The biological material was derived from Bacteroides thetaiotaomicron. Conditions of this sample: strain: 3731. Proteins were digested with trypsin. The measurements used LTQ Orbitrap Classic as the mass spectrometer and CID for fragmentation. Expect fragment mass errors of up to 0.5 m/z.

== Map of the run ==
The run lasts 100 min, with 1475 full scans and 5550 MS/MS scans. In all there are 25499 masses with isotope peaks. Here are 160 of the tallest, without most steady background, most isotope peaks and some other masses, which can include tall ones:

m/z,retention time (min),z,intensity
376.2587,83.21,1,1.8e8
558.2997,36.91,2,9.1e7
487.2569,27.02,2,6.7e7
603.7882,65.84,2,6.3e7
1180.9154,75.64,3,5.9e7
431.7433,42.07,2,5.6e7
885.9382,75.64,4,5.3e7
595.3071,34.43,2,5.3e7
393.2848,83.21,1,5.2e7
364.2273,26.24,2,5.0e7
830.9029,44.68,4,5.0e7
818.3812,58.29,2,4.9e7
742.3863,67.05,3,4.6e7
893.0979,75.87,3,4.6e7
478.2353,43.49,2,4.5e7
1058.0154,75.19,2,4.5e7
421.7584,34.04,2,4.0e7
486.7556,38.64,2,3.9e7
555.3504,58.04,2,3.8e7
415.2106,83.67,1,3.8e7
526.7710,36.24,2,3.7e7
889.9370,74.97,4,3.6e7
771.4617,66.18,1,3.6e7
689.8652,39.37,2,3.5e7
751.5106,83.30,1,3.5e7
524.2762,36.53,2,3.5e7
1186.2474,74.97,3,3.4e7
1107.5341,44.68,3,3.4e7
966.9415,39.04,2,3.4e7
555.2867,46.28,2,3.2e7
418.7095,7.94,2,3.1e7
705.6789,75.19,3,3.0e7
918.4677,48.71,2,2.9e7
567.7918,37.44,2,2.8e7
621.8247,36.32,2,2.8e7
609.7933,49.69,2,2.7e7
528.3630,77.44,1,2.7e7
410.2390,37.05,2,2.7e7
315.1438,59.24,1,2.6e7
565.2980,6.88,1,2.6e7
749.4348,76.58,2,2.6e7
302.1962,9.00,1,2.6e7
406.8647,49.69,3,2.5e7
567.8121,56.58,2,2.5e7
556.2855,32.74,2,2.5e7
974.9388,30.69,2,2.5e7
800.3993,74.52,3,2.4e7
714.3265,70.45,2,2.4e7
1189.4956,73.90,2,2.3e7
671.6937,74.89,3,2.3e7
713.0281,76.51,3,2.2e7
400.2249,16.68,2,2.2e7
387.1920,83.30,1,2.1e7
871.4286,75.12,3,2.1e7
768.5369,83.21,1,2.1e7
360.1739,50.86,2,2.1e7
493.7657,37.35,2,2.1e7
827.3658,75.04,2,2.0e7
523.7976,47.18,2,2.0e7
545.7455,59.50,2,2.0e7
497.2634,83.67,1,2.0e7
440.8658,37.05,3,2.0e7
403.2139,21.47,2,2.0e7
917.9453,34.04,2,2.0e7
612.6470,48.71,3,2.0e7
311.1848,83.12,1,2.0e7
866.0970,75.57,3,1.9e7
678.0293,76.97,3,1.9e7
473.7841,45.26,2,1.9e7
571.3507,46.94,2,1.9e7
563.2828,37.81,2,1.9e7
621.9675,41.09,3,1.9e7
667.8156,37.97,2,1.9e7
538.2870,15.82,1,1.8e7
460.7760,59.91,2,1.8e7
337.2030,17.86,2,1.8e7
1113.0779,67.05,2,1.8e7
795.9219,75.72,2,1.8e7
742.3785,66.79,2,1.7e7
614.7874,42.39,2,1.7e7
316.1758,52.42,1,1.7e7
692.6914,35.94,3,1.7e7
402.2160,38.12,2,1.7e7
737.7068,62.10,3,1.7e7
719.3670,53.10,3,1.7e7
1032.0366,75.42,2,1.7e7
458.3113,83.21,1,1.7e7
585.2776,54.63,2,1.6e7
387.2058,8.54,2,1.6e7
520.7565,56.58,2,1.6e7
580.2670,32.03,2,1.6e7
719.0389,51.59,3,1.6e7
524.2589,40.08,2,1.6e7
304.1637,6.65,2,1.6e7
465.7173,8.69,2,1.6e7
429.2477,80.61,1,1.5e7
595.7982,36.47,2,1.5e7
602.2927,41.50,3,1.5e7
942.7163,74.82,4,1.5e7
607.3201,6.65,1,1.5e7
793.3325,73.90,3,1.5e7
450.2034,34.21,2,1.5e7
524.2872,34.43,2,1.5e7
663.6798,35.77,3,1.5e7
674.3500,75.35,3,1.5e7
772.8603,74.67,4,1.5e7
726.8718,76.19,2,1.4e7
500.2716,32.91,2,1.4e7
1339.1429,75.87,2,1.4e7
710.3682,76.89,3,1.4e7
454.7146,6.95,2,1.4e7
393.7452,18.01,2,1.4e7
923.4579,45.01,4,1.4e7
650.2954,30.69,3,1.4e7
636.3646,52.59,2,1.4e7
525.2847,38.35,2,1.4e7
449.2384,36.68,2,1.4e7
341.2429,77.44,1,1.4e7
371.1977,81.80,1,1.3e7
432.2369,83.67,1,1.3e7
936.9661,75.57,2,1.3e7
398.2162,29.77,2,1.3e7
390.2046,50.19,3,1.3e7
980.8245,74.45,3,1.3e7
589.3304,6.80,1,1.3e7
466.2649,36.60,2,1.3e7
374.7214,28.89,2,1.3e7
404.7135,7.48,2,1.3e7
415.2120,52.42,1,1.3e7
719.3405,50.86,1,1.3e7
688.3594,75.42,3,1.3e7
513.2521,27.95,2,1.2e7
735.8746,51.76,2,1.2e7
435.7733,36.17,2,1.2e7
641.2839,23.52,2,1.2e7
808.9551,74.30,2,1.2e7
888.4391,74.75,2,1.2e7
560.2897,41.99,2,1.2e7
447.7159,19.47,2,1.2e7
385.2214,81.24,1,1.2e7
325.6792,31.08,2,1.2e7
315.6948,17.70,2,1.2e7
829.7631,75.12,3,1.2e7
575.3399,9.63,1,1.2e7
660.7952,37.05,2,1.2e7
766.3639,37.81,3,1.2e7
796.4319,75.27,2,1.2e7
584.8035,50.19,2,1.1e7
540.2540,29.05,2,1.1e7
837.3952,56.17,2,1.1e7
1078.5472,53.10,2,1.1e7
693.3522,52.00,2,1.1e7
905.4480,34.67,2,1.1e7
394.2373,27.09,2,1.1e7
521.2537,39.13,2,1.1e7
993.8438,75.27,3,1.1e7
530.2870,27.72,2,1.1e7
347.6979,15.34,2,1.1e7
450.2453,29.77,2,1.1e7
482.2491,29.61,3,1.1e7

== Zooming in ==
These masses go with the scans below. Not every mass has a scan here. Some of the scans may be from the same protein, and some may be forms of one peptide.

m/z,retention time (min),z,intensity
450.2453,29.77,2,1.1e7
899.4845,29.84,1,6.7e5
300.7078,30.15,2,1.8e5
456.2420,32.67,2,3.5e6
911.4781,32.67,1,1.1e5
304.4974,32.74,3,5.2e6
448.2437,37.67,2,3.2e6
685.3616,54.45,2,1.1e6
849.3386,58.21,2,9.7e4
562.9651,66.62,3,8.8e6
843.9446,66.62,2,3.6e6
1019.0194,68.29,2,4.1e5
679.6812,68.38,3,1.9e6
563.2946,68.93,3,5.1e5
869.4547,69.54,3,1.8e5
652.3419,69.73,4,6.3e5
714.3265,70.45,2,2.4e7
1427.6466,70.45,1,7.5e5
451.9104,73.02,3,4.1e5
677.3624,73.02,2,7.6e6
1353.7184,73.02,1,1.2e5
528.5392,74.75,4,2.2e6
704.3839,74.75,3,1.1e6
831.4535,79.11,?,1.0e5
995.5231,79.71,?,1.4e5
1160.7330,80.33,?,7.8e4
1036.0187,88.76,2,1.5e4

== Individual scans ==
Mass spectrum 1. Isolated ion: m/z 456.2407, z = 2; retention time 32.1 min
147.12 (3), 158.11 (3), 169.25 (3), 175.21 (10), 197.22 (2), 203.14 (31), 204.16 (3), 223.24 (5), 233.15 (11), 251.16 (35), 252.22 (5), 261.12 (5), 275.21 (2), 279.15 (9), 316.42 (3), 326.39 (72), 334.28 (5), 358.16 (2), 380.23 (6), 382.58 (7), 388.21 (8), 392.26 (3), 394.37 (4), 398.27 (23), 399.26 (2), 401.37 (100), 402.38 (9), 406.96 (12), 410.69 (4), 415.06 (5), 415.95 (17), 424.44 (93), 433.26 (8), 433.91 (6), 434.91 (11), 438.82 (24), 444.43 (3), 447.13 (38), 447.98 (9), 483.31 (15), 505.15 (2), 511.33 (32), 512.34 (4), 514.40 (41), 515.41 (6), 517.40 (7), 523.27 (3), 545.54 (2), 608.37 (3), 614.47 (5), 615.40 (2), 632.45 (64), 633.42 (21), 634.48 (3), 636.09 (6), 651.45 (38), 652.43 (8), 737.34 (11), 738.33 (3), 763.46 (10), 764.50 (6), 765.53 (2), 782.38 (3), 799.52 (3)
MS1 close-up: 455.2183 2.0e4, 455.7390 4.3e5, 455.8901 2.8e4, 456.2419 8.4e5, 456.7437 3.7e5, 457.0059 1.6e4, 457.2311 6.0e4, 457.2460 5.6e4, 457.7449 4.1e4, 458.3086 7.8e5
Top hit: M[+15.9949]LHIPER - 0.99
From: Small ribosomal subunit protein uS4 (rpsD, Q8A4A1)
Fragment matches: y1 at 175.21, y3 at 401.37, y4 at 514.40, y5 at 651.45, y5^2+ at 326.39, b2 at 261.12, b3 at 398.27, b4 at 511.33, b5 at 608.37, b6 at 737.34, b3-H2O at 380.23, a2 at 233.15, a4 at 483.31, precursor-H2O^2+ at 447.13, b3 iso1 at 399.26, y3 iso1 at 402.38, b4 iso1 at 512.34, y4 iso1 at 515.41, y5 iso1 at 652.43, b6 iso1 at 738.33

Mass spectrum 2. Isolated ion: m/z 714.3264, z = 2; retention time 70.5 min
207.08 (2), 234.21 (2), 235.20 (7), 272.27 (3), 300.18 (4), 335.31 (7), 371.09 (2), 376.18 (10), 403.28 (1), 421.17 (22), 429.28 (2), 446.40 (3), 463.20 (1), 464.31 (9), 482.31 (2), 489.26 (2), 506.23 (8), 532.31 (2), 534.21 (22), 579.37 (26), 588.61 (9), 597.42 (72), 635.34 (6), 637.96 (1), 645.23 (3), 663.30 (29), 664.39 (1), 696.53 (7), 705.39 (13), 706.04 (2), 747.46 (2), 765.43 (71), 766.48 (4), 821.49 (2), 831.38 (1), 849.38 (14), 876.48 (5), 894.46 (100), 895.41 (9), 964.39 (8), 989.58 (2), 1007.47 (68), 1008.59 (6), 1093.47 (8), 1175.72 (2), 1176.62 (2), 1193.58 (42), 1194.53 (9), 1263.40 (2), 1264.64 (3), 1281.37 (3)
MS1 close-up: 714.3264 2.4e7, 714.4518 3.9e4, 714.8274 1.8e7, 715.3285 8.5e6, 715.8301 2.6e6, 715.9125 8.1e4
Top hit: YAWLEWDETSK - 0.99
From: Small ribosomal subunit protein uS4 (rpsD, Q8A4A1)
Fragment matches: y2 at 234.21, y3 at 335.31, y4 at 464.31, y5 at 579.37, y6 at 765.43, y7 at 894.46, y8 at 1007.47, y9 at 1193.58, y9^2+ at 597.42, y10 at 1264.64, b2 at 235.20, b3 at 421.17, b4 at 534.21, b5 at 663.30, b6 at 849.38, b7 at 964.39, b8 at 1093.47, b9 at 1194.53, y4-H2O at 446.40, y7-H2O at 876.48, b5-H2O at 645.23, b6-H2O at 831.38, a2 at 207.08, a4 at 506.23, a5 at 635.34, precursor-H2O^2+ at 705.39, b5 iso1 at 664.39, y6 iso1 at 766.48, y7 iso1 at 895.41, y8 iso1 at 1008.59

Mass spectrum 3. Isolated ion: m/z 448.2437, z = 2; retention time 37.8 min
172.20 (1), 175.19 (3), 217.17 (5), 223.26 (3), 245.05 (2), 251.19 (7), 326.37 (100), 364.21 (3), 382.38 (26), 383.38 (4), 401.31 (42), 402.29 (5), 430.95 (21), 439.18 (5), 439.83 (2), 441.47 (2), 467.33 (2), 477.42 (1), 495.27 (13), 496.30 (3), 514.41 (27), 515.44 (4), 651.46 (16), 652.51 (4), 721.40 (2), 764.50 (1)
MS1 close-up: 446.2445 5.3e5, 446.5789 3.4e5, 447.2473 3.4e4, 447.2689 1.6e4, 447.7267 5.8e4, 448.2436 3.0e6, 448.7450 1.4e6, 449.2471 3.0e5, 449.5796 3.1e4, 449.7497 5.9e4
Relative to scan 1, this peptide measures about 15.99 Da lighter. Shared peaks include scan 1's y1, y3, y4, y5 and y5^2+. Moved by the same mass: that scan's b3 to 382.38, b4 to 495.27, b6 to 721.40.
Top hit: MLHIPER - 0.99
From: Small ribosomal subunit protein uS4 (rpsD, Q8A4A1)
Fragment matches: y1 at 175.19, y3 at 401.31, y4 at 514.41, y5 at 651.46, y5^2+ at 326.37, b3 at 382.38, b4 at 495.27, b6 at 721.40, b3-H2O at 364.21, b4-H2O at 477.42, a2 at 217.17, a4 at 467.33, b3 iso1 at 383.38, y3 iso1 at 402.29, y4 iso1 at 515.44, y5 iso1 at 652.51

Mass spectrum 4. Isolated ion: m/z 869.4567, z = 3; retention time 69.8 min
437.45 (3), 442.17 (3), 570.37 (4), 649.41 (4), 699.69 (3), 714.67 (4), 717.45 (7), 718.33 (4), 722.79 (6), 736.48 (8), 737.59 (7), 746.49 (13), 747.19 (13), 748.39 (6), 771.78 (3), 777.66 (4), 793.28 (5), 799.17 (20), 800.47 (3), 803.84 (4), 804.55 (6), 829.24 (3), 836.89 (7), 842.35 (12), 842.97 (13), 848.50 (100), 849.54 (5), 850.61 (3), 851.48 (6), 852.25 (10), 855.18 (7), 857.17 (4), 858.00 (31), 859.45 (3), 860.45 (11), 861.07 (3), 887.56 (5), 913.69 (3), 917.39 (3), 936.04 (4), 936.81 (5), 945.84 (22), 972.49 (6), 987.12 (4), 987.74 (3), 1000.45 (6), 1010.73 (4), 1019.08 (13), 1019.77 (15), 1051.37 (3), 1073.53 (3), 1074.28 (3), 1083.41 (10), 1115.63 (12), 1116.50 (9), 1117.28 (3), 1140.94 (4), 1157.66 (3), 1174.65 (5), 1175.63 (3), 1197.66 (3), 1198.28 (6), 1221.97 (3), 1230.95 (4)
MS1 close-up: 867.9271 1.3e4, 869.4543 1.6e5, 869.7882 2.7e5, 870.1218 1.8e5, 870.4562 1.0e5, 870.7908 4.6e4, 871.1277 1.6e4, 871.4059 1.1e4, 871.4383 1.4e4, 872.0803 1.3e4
Top hit: VLNDKFGILDGLM[+15.9949]TTVHSTTATQK - 0.99
From: Glyceraldehyde-3-phosphate dehydrogenase (gapA, A0A0N7IAN3)
Fragment matches: y6 at 649.41, y7 at 736.48, y9 at 972.49, y10 at 1073.53, y11 at 1174.65, y14^2+ at 746.49, y16^2+ at 860.45, y18^2+ at 945.84, y19^2+ at 1019.08, y20^2+ at 1083.41, y22^2+ at 1197.66, y22^3+ at 799.17, b4 at 442.17, b5 at 570.37, b6 at 717.45, b8 at 887.56, b10 at 1115.63, b17^2+ at 936.04, b6 iso1 at 718.33, b10 iso1 at 1116.50, y11 iso1 at 1175.63

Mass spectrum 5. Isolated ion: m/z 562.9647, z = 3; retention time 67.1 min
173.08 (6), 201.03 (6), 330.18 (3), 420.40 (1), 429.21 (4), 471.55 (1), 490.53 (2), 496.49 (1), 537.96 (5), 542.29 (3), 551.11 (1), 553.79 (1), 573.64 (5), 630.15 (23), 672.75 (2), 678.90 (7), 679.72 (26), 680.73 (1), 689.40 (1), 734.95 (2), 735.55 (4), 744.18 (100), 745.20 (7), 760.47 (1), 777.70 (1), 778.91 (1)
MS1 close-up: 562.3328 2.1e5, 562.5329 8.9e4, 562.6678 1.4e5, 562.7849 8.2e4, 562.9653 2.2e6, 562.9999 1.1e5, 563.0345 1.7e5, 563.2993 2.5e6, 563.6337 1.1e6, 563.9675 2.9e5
Top hit: SLEVIANSLAGFNHSK - 0.90
From: Small ribosomal subunit protein uS4 (rpsD, Q8A4A1)
Fragment matches: y10^2+ at 537.96, y12^2+ at 630.15, y13^2+ at 679.72, y14^2+ at 744.18, b2 at 201.03, b3 at 330.18, b4 at 429.21, b5 at 542.29, y14-H2O^2+ at 734.95, a2 at 173.08

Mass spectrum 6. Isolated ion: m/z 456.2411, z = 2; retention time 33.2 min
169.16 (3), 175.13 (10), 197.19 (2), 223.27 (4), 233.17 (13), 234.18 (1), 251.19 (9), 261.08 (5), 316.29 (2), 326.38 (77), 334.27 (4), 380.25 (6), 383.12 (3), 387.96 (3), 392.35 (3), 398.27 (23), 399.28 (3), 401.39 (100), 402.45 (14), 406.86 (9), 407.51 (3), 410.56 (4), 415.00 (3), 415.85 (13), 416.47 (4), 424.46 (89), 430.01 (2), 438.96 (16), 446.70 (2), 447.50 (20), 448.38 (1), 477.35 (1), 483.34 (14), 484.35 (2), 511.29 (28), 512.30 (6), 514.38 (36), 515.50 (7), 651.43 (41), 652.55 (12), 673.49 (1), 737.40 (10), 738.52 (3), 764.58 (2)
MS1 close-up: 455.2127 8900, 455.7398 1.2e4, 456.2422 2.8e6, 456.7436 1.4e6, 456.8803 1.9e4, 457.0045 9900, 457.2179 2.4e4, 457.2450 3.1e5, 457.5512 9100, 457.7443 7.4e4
Same precursor as scan 1. The peaks in common include scan 1's b3, b4, b6, y1, y3, y4, y5 and y5^2+.
Top hit: M[+15.9949]LHIPER - 0.99
From: Small ribosomal subunit protein uS4 (rpsD, Q8A4A1)
Fragment matches: y1 at 175.13, y3 at 401.39, y4 at 514.38, y5 at 651.43, y5^2+ at 326.38, b2 at 261.08, b3 at 398.27, b4 at 511.29, b6 at 737.40, b3-H2O at 380.25, a2 at 233.17, a4 at 483.34, precursor-H2O^2+ at 447.50, b3 iso1 at 399.28, y3 iso1 at 402.45, b4 iso1 at 512.30, y4 iso1 at 515.50, y5 iso1 at 652.55, b6 iso1 at 738.52

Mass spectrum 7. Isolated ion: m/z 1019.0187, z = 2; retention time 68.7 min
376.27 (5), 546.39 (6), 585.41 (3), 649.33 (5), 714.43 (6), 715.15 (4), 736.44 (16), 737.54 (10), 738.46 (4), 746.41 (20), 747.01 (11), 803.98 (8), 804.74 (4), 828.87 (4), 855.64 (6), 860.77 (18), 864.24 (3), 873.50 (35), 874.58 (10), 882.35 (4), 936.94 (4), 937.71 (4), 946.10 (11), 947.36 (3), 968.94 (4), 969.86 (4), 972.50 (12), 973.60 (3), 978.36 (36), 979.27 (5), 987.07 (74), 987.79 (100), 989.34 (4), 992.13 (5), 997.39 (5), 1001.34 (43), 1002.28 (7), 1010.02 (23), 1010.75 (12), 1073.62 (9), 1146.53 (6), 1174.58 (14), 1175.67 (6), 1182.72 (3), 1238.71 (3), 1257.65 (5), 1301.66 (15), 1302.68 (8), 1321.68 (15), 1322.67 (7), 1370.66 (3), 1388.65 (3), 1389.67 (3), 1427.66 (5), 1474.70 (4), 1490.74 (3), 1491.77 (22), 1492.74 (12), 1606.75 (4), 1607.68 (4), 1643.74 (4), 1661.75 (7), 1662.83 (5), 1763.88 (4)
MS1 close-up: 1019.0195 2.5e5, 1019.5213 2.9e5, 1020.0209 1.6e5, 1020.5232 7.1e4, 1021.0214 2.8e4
Compared with scan 4, the neutral mass is about 569.33 Da lighter. Recurring here: that scan's y6, y7, y9, y10, y11, y14^2+ and y16^2+. Moved by the same mass: scan 4's b10 to 546.39 (b5 here).
Top hit: FGILDGLM[+15.9949]TTVHSTTATQK - 0.99
From: Glyceraldehyde-3-phosphate dehydrogenase (gapA, A0A0N7IAN3)
Fragment matches: y3 at 376.27, y6 at 649.33, y7 at 736.44, y8 at 873.50, y9 at 972.50, y10 at 1073.62, y11 at 1174.58, y12 at 1321.68, y14 at 1491.77, y14^2+ at 746.41, y15 at 1606.75, y15^2+ at 803.98, y16^2+ at 860.77, b5 at 546.39, b12 at 1301.66, b13 at 1388.65, b16 at 1661.75, y14-NH3 at 1474.70, b6-H2O at 585.41, b11-H2O at 1146.53, b13-H2O at 1370.66, b16-H2O at 1643.74, precursor-H2O^2+ at 1010.02, y7 iso1 at 737.54, y8 iso1 at 874.58, y9 iso1 at 973.60, y11 iso1 at 1175.67, b12 iso1 at 1302.68, y12 iso1 at 1322.67, b13 iso1 at 1389.67, y14 iso1 at 1492.74, y15 iso1 at 1607.68, b16 iso1 at 1662.83

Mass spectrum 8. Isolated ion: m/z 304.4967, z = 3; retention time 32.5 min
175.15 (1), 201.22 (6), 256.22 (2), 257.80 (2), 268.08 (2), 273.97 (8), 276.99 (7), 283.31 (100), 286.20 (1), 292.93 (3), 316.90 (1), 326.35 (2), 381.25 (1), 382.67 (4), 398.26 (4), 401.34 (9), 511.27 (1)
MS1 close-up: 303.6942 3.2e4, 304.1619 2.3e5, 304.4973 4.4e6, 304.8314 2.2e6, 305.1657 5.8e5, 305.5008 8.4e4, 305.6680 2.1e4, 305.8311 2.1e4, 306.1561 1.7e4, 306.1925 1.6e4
Same neutral mass as scan 6, at another charge. The peaks in common include that scan's b3, b4, y3 and y5^2+.
Top hit: M[+15.9949]LHIPER - 0.99
From: Small ribosomal subunit protein uS4 (rpsD, Q8A4A1)
Fragment matches: y3 at 401.34, y3^2+ at 201.22, y5^2+ at 326.35, y6^2+ at 382.67, b3 at 398.26, b4 at 511.27

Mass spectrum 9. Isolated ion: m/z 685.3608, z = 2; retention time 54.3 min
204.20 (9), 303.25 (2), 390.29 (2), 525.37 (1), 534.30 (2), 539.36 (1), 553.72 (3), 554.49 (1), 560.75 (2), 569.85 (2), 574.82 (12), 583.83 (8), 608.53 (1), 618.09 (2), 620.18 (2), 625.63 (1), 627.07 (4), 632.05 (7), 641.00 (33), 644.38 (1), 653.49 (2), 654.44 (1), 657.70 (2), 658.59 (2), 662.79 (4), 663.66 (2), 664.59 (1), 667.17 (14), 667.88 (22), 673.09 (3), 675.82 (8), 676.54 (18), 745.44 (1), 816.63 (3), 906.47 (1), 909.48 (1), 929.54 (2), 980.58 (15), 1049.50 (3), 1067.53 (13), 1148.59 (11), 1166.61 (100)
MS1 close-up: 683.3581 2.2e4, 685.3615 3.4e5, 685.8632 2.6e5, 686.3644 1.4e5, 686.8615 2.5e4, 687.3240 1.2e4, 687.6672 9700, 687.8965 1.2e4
Top hit: VLDLIAHM[+15.9949]ASVNA - 0.99
From: Glyceraldehyde-3-phosphate dehydrogenase (gapA, A0A0N7IAN3)
Fragment matches: y2 at 204.20, y3 at 303.25, y4 at 390.29, y8 at 816.63, b9 at 980.58, b10 at 1067.53, b11 at 1166.61, b11^2+ at 583.83, b12^2+ at 641.00, y12-H2O^2+ at 627.07, b10-H2O at 1049.50, b11-H2O at 1148.59, precursor-H2O^2+ at 676.54

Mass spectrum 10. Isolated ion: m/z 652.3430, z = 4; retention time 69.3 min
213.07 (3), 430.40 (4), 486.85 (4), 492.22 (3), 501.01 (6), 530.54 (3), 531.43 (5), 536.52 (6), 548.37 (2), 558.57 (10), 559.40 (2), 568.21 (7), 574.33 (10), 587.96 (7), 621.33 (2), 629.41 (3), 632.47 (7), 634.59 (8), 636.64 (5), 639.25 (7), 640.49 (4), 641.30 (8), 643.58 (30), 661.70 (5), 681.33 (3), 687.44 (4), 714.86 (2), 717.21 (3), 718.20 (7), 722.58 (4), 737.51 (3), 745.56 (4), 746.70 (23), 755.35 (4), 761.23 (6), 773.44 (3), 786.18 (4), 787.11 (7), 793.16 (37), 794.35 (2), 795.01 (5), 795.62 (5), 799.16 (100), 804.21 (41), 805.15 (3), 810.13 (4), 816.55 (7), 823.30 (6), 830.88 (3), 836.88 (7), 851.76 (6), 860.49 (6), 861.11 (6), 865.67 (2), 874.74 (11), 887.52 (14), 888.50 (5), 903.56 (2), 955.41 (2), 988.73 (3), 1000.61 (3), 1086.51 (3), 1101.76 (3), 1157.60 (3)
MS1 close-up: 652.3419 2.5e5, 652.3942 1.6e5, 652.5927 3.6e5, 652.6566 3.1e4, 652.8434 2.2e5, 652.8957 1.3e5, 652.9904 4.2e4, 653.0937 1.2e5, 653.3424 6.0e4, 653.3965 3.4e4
Same neutral mass as scan 4, at another charge and at about the same time. Shared peaks include scan 4's b8, y14^2+, y16^2+ and y22^3+.
Top hit: VLNDKFGILDGLM[+15.9949]TTVHSTTATQK - 0.99
From: Glyceraldehyde-3-phosphate dehydrogenase (gapA, A0A0N7IAN3)
Fragment matches: y5 at 548.37, y14^2+ at 746.70, y15^2+ at 804.21, y16^2+ at 860.49, y16^3+ at 574.33, y22^3+ at 799.16, b2 at 213.07, b8 at 887.52, b9 at 1000.61, b10^2+ at 558.57, b12^2+ at 643.58, b8 iso1 at 888.50

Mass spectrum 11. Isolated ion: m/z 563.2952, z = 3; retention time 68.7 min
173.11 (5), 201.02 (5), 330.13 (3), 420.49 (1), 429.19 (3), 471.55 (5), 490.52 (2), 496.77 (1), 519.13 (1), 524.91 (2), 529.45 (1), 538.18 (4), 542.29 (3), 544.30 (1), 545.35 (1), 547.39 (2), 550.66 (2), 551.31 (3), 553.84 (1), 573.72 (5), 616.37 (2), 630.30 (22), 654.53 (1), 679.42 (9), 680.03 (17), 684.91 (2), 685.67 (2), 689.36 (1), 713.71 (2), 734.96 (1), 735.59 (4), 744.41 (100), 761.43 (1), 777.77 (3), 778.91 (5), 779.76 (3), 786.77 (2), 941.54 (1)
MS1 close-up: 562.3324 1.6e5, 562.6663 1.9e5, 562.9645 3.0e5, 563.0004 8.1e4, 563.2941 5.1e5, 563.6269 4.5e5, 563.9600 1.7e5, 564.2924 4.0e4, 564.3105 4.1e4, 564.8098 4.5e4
Top hit: SLEVIANSLAGFN[+0.9840]HSK - 0.40 or SLEVIAN[+0.9840]SLAGFNHSK - 0.40
These differ only in where the modification sits.
From: Small ribosomal subunit protein uS4 (rpsD, Q8A4A1), if the peptide is right
Fragment matches (first sequence): y10^2+ at 538.18, y11^2+ at 573.72, y12^2+ at 630.30, y13^2+ at 680.03, y14^2+ at 744.41, b2 at 201.02, b3 at 330.13, b4 at 429.19, b5 at 542.29, a2 at 173.11

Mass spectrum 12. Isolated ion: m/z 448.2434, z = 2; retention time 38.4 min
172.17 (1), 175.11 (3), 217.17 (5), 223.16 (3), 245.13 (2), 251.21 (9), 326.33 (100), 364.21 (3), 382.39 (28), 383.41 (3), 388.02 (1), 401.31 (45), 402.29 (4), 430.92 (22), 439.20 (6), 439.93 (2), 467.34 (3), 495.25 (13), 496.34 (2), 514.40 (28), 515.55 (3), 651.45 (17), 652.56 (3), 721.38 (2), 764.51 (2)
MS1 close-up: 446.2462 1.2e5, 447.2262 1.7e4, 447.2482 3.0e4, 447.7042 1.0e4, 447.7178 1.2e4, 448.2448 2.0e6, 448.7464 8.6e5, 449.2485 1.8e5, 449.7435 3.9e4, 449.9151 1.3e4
The same precursor as scan 3. Shared peaks include that scan's b3, b4, b6, y1, y3, y4, y5 and y5^2+.
Top hit: MLHIPER - 0.99
From: Small ribosomal subunit protein uS4 (rpsD, Q8A4A1)
Fragment matches: y1 at 175.11, y3 at 401.31, y4 at 514.40, y5 at 651.45, y5^2+ at 326.33, b3 at 382.39, b4 at 495.25, b6 at 721.38, b3-H2O at 364.21, a2 at 217.17, a4 at 467.34, precursor-H2O^2+ at 439.20, y3 iso1 at 402.29, y4 iso1 at 515.55, y5 iso1 at 652.56

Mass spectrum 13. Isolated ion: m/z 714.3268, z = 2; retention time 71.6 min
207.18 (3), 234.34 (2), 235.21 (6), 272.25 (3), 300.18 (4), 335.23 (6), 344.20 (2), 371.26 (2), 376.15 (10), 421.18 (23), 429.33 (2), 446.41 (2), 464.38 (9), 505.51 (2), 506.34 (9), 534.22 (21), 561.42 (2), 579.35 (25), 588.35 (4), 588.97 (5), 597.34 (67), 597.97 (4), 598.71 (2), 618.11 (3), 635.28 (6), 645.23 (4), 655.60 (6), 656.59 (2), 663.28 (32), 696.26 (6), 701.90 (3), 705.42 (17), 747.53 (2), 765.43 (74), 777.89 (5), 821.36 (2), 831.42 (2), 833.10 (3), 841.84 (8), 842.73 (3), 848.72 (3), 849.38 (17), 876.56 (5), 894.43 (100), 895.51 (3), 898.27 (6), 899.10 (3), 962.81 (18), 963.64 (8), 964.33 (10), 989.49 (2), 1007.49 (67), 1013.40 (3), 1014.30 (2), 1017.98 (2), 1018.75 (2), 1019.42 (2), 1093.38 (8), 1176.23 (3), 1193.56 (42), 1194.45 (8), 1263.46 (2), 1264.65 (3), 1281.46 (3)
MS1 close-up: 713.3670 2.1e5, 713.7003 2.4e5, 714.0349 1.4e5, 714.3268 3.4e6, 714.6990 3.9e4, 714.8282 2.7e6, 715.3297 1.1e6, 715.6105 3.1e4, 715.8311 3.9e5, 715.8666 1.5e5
Same precursor as scan 2. Shared peaks include that scan's y4, y5, y6, y7, y8, y9, y9^2+ and y10.
Top hit: YAWLEWDETSK - 0.99
From: Small ribosomal subunit protein uS4 (rpsD, Q8A4A1)
Fragment matches: y2 at 234.34, y3 at 335.23, y4 at 464.38, y5 at 579.35, y6 at 765.43, y7 at 894.43, y8 at 1007.49, y9 at 1193.56, y9^2+ at 597.34, y10 at 1264.65, b2 at 235.21, b3 at 421.18, b4 at 534.22, b5 at 663.28, b6 at 849.38, b7 at 964.33, b8 at 1093.38, b10 at 1281.46, y8-H2O at 989.49, b5-H2O at 645.23, b6-H2O at 831.42, b10-H2O at 1263.46, a2 at 207.18, a4 at 506.34, a5 at 635.28, a6 at 821.36, precursor-H2O^2+ at 705.42, y7 iso1 at 895.51

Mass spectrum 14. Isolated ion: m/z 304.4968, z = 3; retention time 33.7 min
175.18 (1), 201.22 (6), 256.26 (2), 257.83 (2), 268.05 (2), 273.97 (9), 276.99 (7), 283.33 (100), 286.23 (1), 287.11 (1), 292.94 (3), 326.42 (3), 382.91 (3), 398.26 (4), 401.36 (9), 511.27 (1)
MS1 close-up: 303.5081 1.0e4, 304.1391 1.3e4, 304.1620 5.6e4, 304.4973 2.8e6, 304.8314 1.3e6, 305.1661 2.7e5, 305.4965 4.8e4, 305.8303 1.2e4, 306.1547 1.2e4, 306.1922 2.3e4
The same precursor as scan 8. Shared peaks include that scan's b3, b4, y3, y3^2+, y5^2+ and y6^2+.
Top hit: M[+15.9949]LHIPER - 0.99
From: Small ribosomal subunit protein uS4 (rpsD, Q8A4A1)
Fragment matches: y3 at 401.36, y3^2+ at 201.22, y5^2+ at 326.42, y6^2+ at 382.91, b3 at 398.26, b4 at 511.27, b4^2+ at 256.26

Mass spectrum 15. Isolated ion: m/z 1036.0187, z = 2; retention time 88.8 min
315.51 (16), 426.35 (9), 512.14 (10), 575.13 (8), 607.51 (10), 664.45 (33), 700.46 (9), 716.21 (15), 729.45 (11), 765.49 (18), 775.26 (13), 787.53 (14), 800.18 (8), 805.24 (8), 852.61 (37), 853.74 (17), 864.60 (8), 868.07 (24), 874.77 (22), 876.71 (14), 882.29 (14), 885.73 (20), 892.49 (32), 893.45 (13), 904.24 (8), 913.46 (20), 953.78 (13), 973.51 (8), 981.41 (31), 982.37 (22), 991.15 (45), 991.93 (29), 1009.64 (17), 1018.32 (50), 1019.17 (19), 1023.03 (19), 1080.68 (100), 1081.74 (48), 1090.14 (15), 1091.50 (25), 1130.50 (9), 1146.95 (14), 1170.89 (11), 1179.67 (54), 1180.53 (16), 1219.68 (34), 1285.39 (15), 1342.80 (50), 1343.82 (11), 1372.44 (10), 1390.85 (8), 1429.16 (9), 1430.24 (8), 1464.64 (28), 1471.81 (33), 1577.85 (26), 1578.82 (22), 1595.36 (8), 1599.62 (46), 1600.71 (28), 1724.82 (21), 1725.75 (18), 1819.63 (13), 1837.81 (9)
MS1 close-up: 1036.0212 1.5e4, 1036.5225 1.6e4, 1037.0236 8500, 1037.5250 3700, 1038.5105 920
Top hit: WDAVGAEYVVESTGLFLSK - 0.99
From: Glyceraldehyde-3-phosphate dehydrogenase (gapA, A0A0N7IAN3)
Fragment matches: y5 at 607.51, y6 at 664.45, y7 at 765.49, y8 at 852.61, y9 at 981.41, y10 at 1080.68, y11 at 1179.67, y12 at 1342.80, y13 at 1471.81, y15 at 1599.62, y17^2+ at 885.73, b7 at 729.45, b8 at 892.49, b11 at 1219.68, b14 at 1464.64, b15 at 1577.85, b16 at 1724.82, b17 at 1837.81, y17-H2O^2+ at 876.71, b9-H2O at 973.51, b13-NH3 at 1390.85, a8 at 864.60, y8 iso1 at 853.74, b8 iso1 at 893.45, y9 iso1 at 982.37, y10 iso1 at 1081.74, y11 iso1 at 1180.53, y12 iso1 at 1343.82, b15 iso1 at 1578.82, y15 iso1 at 1600.71, b16 iso1 at 1725.75

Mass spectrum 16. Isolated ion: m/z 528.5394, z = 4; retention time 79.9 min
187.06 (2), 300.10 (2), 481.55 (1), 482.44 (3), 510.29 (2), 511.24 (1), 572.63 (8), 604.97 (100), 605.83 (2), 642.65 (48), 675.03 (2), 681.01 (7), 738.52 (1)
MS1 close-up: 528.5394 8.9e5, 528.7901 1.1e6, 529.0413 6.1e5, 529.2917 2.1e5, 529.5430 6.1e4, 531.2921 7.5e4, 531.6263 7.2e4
Top hit: ADIPENIKEHLIVELYSK - 0.90
From: Small ribosomal subunit protein uS4 (rpsD, Q8A4A1)
Fragment matches: y4 at 510.29, y15^3+ at 604.97, y16^3+ at 642.65, y17^3+ at 681.01, b2 at 187.06, b3 at 300.10, y14^3+ or b15^3+ at 572.63

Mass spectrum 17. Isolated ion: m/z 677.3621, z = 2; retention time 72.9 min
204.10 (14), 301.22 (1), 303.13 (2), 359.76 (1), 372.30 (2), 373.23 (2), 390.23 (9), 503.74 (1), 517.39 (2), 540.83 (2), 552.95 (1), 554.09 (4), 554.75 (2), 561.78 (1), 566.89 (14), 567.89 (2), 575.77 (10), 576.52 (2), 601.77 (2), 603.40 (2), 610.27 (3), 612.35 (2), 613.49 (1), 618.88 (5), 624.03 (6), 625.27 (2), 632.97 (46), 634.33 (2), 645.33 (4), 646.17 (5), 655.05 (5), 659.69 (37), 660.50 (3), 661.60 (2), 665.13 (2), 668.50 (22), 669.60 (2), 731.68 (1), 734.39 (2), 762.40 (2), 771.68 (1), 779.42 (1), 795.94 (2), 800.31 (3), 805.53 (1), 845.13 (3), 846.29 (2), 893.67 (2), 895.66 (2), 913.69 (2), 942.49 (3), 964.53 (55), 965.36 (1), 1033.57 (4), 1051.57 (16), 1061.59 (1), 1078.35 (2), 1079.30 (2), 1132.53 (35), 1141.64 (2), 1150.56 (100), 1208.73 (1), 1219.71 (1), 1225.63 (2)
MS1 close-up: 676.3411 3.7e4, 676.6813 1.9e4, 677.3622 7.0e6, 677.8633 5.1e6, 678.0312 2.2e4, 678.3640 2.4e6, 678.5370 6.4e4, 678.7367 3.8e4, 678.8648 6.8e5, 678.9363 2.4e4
Compared with scan 9, this peptide measures about 16.00 Da lighter. Recurring here: scan 9's y2, y3 and y4. Shifted by that mass, divided by the ion's charge: scan 9's b9 to 964.53, b10 to 1051.57, b11 to 1150.56, b11^2+ to 575.77, b12^2+ to 632.97.
Top hit: VLDLIAHMASVNA - 0.99
From: Glyceraldehyde-3-phosphate dehydrogenase (gapA, A0A0N7IAN3)
Fragment matches: y2 at 204.10, y3 at 303.13, y4 at 390.23, y8 at 800.31, y11 at 1141.64, b8 at 893.67, b9 at 964.53, b10 at 1051.57, b11 at 1150.56, b11^2+ at 575.77, b12^2+ at 632.97, y12-H2O^2+ at 618.88, b10-H2O at 1033.57, b11-H2O at 1132.53, b11-H2O^2+ at 566.89, precursor-H2O^2+ at 668.50, b9 iso1 at 965.36

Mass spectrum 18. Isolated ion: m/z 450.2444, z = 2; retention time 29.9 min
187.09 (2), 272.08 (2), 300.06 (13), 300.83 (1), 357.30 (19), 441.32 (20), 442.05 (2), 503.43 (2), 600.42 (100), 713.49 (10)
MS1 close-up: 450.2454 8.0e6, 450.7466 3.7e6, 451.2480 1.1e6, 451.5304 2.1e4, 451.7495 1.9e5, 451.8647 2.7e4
Top hit: ADIPENIK - 0.90
From: Small ribosomal subunit protein uS4 (rpsD, Q8A4A1)
Fragment matches: y4 at 503.43, y5 at 600.42, y6 at 713.49, b2 at 187.09, b3 at 300.06, y3-NH3 or y6^2+ at 357.30, precursor-H2O^2+ at 441.32

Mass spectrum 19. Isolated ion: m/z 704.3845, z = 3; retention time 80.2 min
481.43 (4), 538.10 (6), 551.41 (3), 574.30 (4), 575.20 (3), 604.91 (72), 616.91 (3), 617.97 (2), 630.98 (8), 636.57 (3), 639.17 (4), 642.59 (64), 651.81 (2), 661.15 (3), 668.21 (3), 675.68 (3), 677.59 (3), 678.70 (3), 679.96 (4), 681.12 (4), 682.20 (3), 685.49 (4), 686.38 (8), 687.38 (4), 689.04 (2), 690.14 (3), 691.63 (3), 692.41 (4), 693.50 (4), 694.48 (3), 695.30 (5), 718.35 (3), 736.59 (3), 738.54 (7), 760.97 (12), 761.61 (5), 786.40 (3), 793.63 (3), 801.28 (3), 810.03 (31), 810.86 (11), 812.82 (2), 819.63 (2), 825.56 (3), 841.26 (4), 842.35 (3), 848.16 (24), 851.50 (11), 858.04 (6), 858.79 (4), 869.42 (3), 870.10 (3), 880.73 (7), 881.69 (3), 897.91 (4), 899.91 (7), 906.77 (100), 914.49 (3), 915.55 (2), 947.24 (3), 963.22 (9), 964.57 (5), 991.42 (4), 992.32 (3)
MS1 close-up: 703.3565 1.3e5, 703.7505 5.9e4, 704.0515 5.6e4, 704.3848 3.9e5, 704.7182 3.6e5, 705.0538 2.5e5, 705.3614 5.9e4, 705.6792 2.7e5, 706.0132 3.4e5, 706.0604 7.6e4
Top hit: ADIPENIKEHLIVELYSK - 0.99
From: Small ribosomal subunit protein uS4 (rpsD, Q8A4A1)
Fragment matches: y7 at 851.50, y8 at 964.57, y15^2+ at 906.77, y15^3+ at 604.91, y16^2+ at 963.22, y16^3+ at 642.59

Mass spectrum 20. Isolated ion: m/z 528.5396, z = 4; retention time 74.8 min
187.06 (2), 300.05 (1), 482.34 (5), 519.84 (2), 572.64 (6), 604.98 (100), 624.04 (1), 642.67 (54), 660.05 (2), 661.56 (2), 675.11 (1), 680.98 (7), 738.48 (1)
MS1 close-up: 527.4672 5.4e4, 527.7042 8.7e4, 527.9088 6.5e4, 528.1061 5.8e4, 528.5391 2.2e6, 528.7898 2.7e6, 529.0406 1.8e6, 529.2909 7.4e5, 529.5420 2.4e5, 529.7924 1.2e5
The same precursor as scan 16, but 5 min earlier. Recurring here: scan 16's b2, y15^3+, y16^3+ and y17^3+.
Top hit: ADIPENIKEHLIVELYSK - 0.90
From: Small ribosomal subunit protein uS4 (rpsD, Q8A4A1)
Fragment matches: y15^3+ at 604.98, y16^3+ at 642.67, y17^3+ at 680.98, b2 at 187.06

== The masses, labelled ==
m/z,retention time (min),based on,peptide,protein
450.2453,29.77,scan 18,ADIPENIK,rpsD
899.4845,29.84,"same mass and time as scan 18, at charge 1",ADIPENIK,rpsD
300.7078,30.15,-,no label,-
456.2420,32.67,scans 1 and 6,M[+15.9949]LHIPER,rpsD
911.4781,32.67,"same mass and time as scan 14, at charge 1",M[+15.9949]LHIPER,rpsD
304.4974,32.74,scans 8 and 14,M[+15.9949]LHIPER,rpsD
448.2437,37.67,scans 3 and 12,MLHIPER,rpsD
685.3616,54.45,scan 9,VLDLIAHM[+15.9949]ASVNA,gapA
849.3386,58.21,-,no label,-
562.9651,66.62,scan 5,SLEVIANSLAGFNHSK,rpsD
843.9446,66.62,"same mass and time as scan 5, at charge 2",SLEVIANSLAGFNHSK,rpsD
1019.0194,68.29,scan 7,FGILDGLM[+15.9949]TTVHSTTATQK,gapA
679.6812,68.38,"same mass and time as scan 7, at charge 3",FGILDGLM[+15.9949]TTVHSTTATQK,gapA
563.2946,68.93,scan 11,SLEVIANSLAGFN[+0.9840]HSK (only a guess),"rpsD, if the peptide is right"
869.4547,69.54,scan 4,VLNDKFGILDGLM[+15.9949]TTVHSTTATQK,gapA
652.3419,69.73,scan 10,VLNDKFGILDGLM[+15.9949]TTVHSTTATQK,gapA
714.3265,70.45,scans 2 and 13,YAWLEWDETSK,rpsD
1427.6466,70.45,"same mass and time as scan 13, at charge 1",YAWLEWDETSK,rpsD
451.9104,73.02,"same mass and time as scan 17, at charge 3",VLDLIAHMASVNA,gapA
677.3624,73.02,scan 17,VLDLIAHMASVNA,gapA
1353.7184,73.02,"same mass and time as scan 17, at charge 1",VLDLIAHMASVNA,gapA
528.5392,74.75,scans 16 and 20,ADIPENIKEHLIVELYSK,rpsD
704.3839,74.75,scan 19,ADIPENIKEHLIVELYSK,rpsD
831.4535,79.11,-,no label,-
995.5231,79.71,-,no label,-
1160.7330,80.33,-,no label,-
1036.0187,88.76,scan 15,WDAVGAEYVVESTGLFLSK,gapA

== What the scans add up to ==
- Scans 1, 2, 3, 5, 6, 8, 12, 13, 14, 16, 18, 19 and 20: 5 peptides of Small ribosomal subunit protein uS4 (rpsD, Q8A4A1). These scans cover residues 147-173 and 177-201 of its 201 residues. Scan 11 may belong here too.
- Scans 4, 7, 9, 10, 15 and 17: 4 peptides of Glyceraldehyde-3-phosphate dehydrogenase (gapA, A0A0N7IAN3). These scans cover residues 86-104, 163-186 and 324-336 of its 336 residues.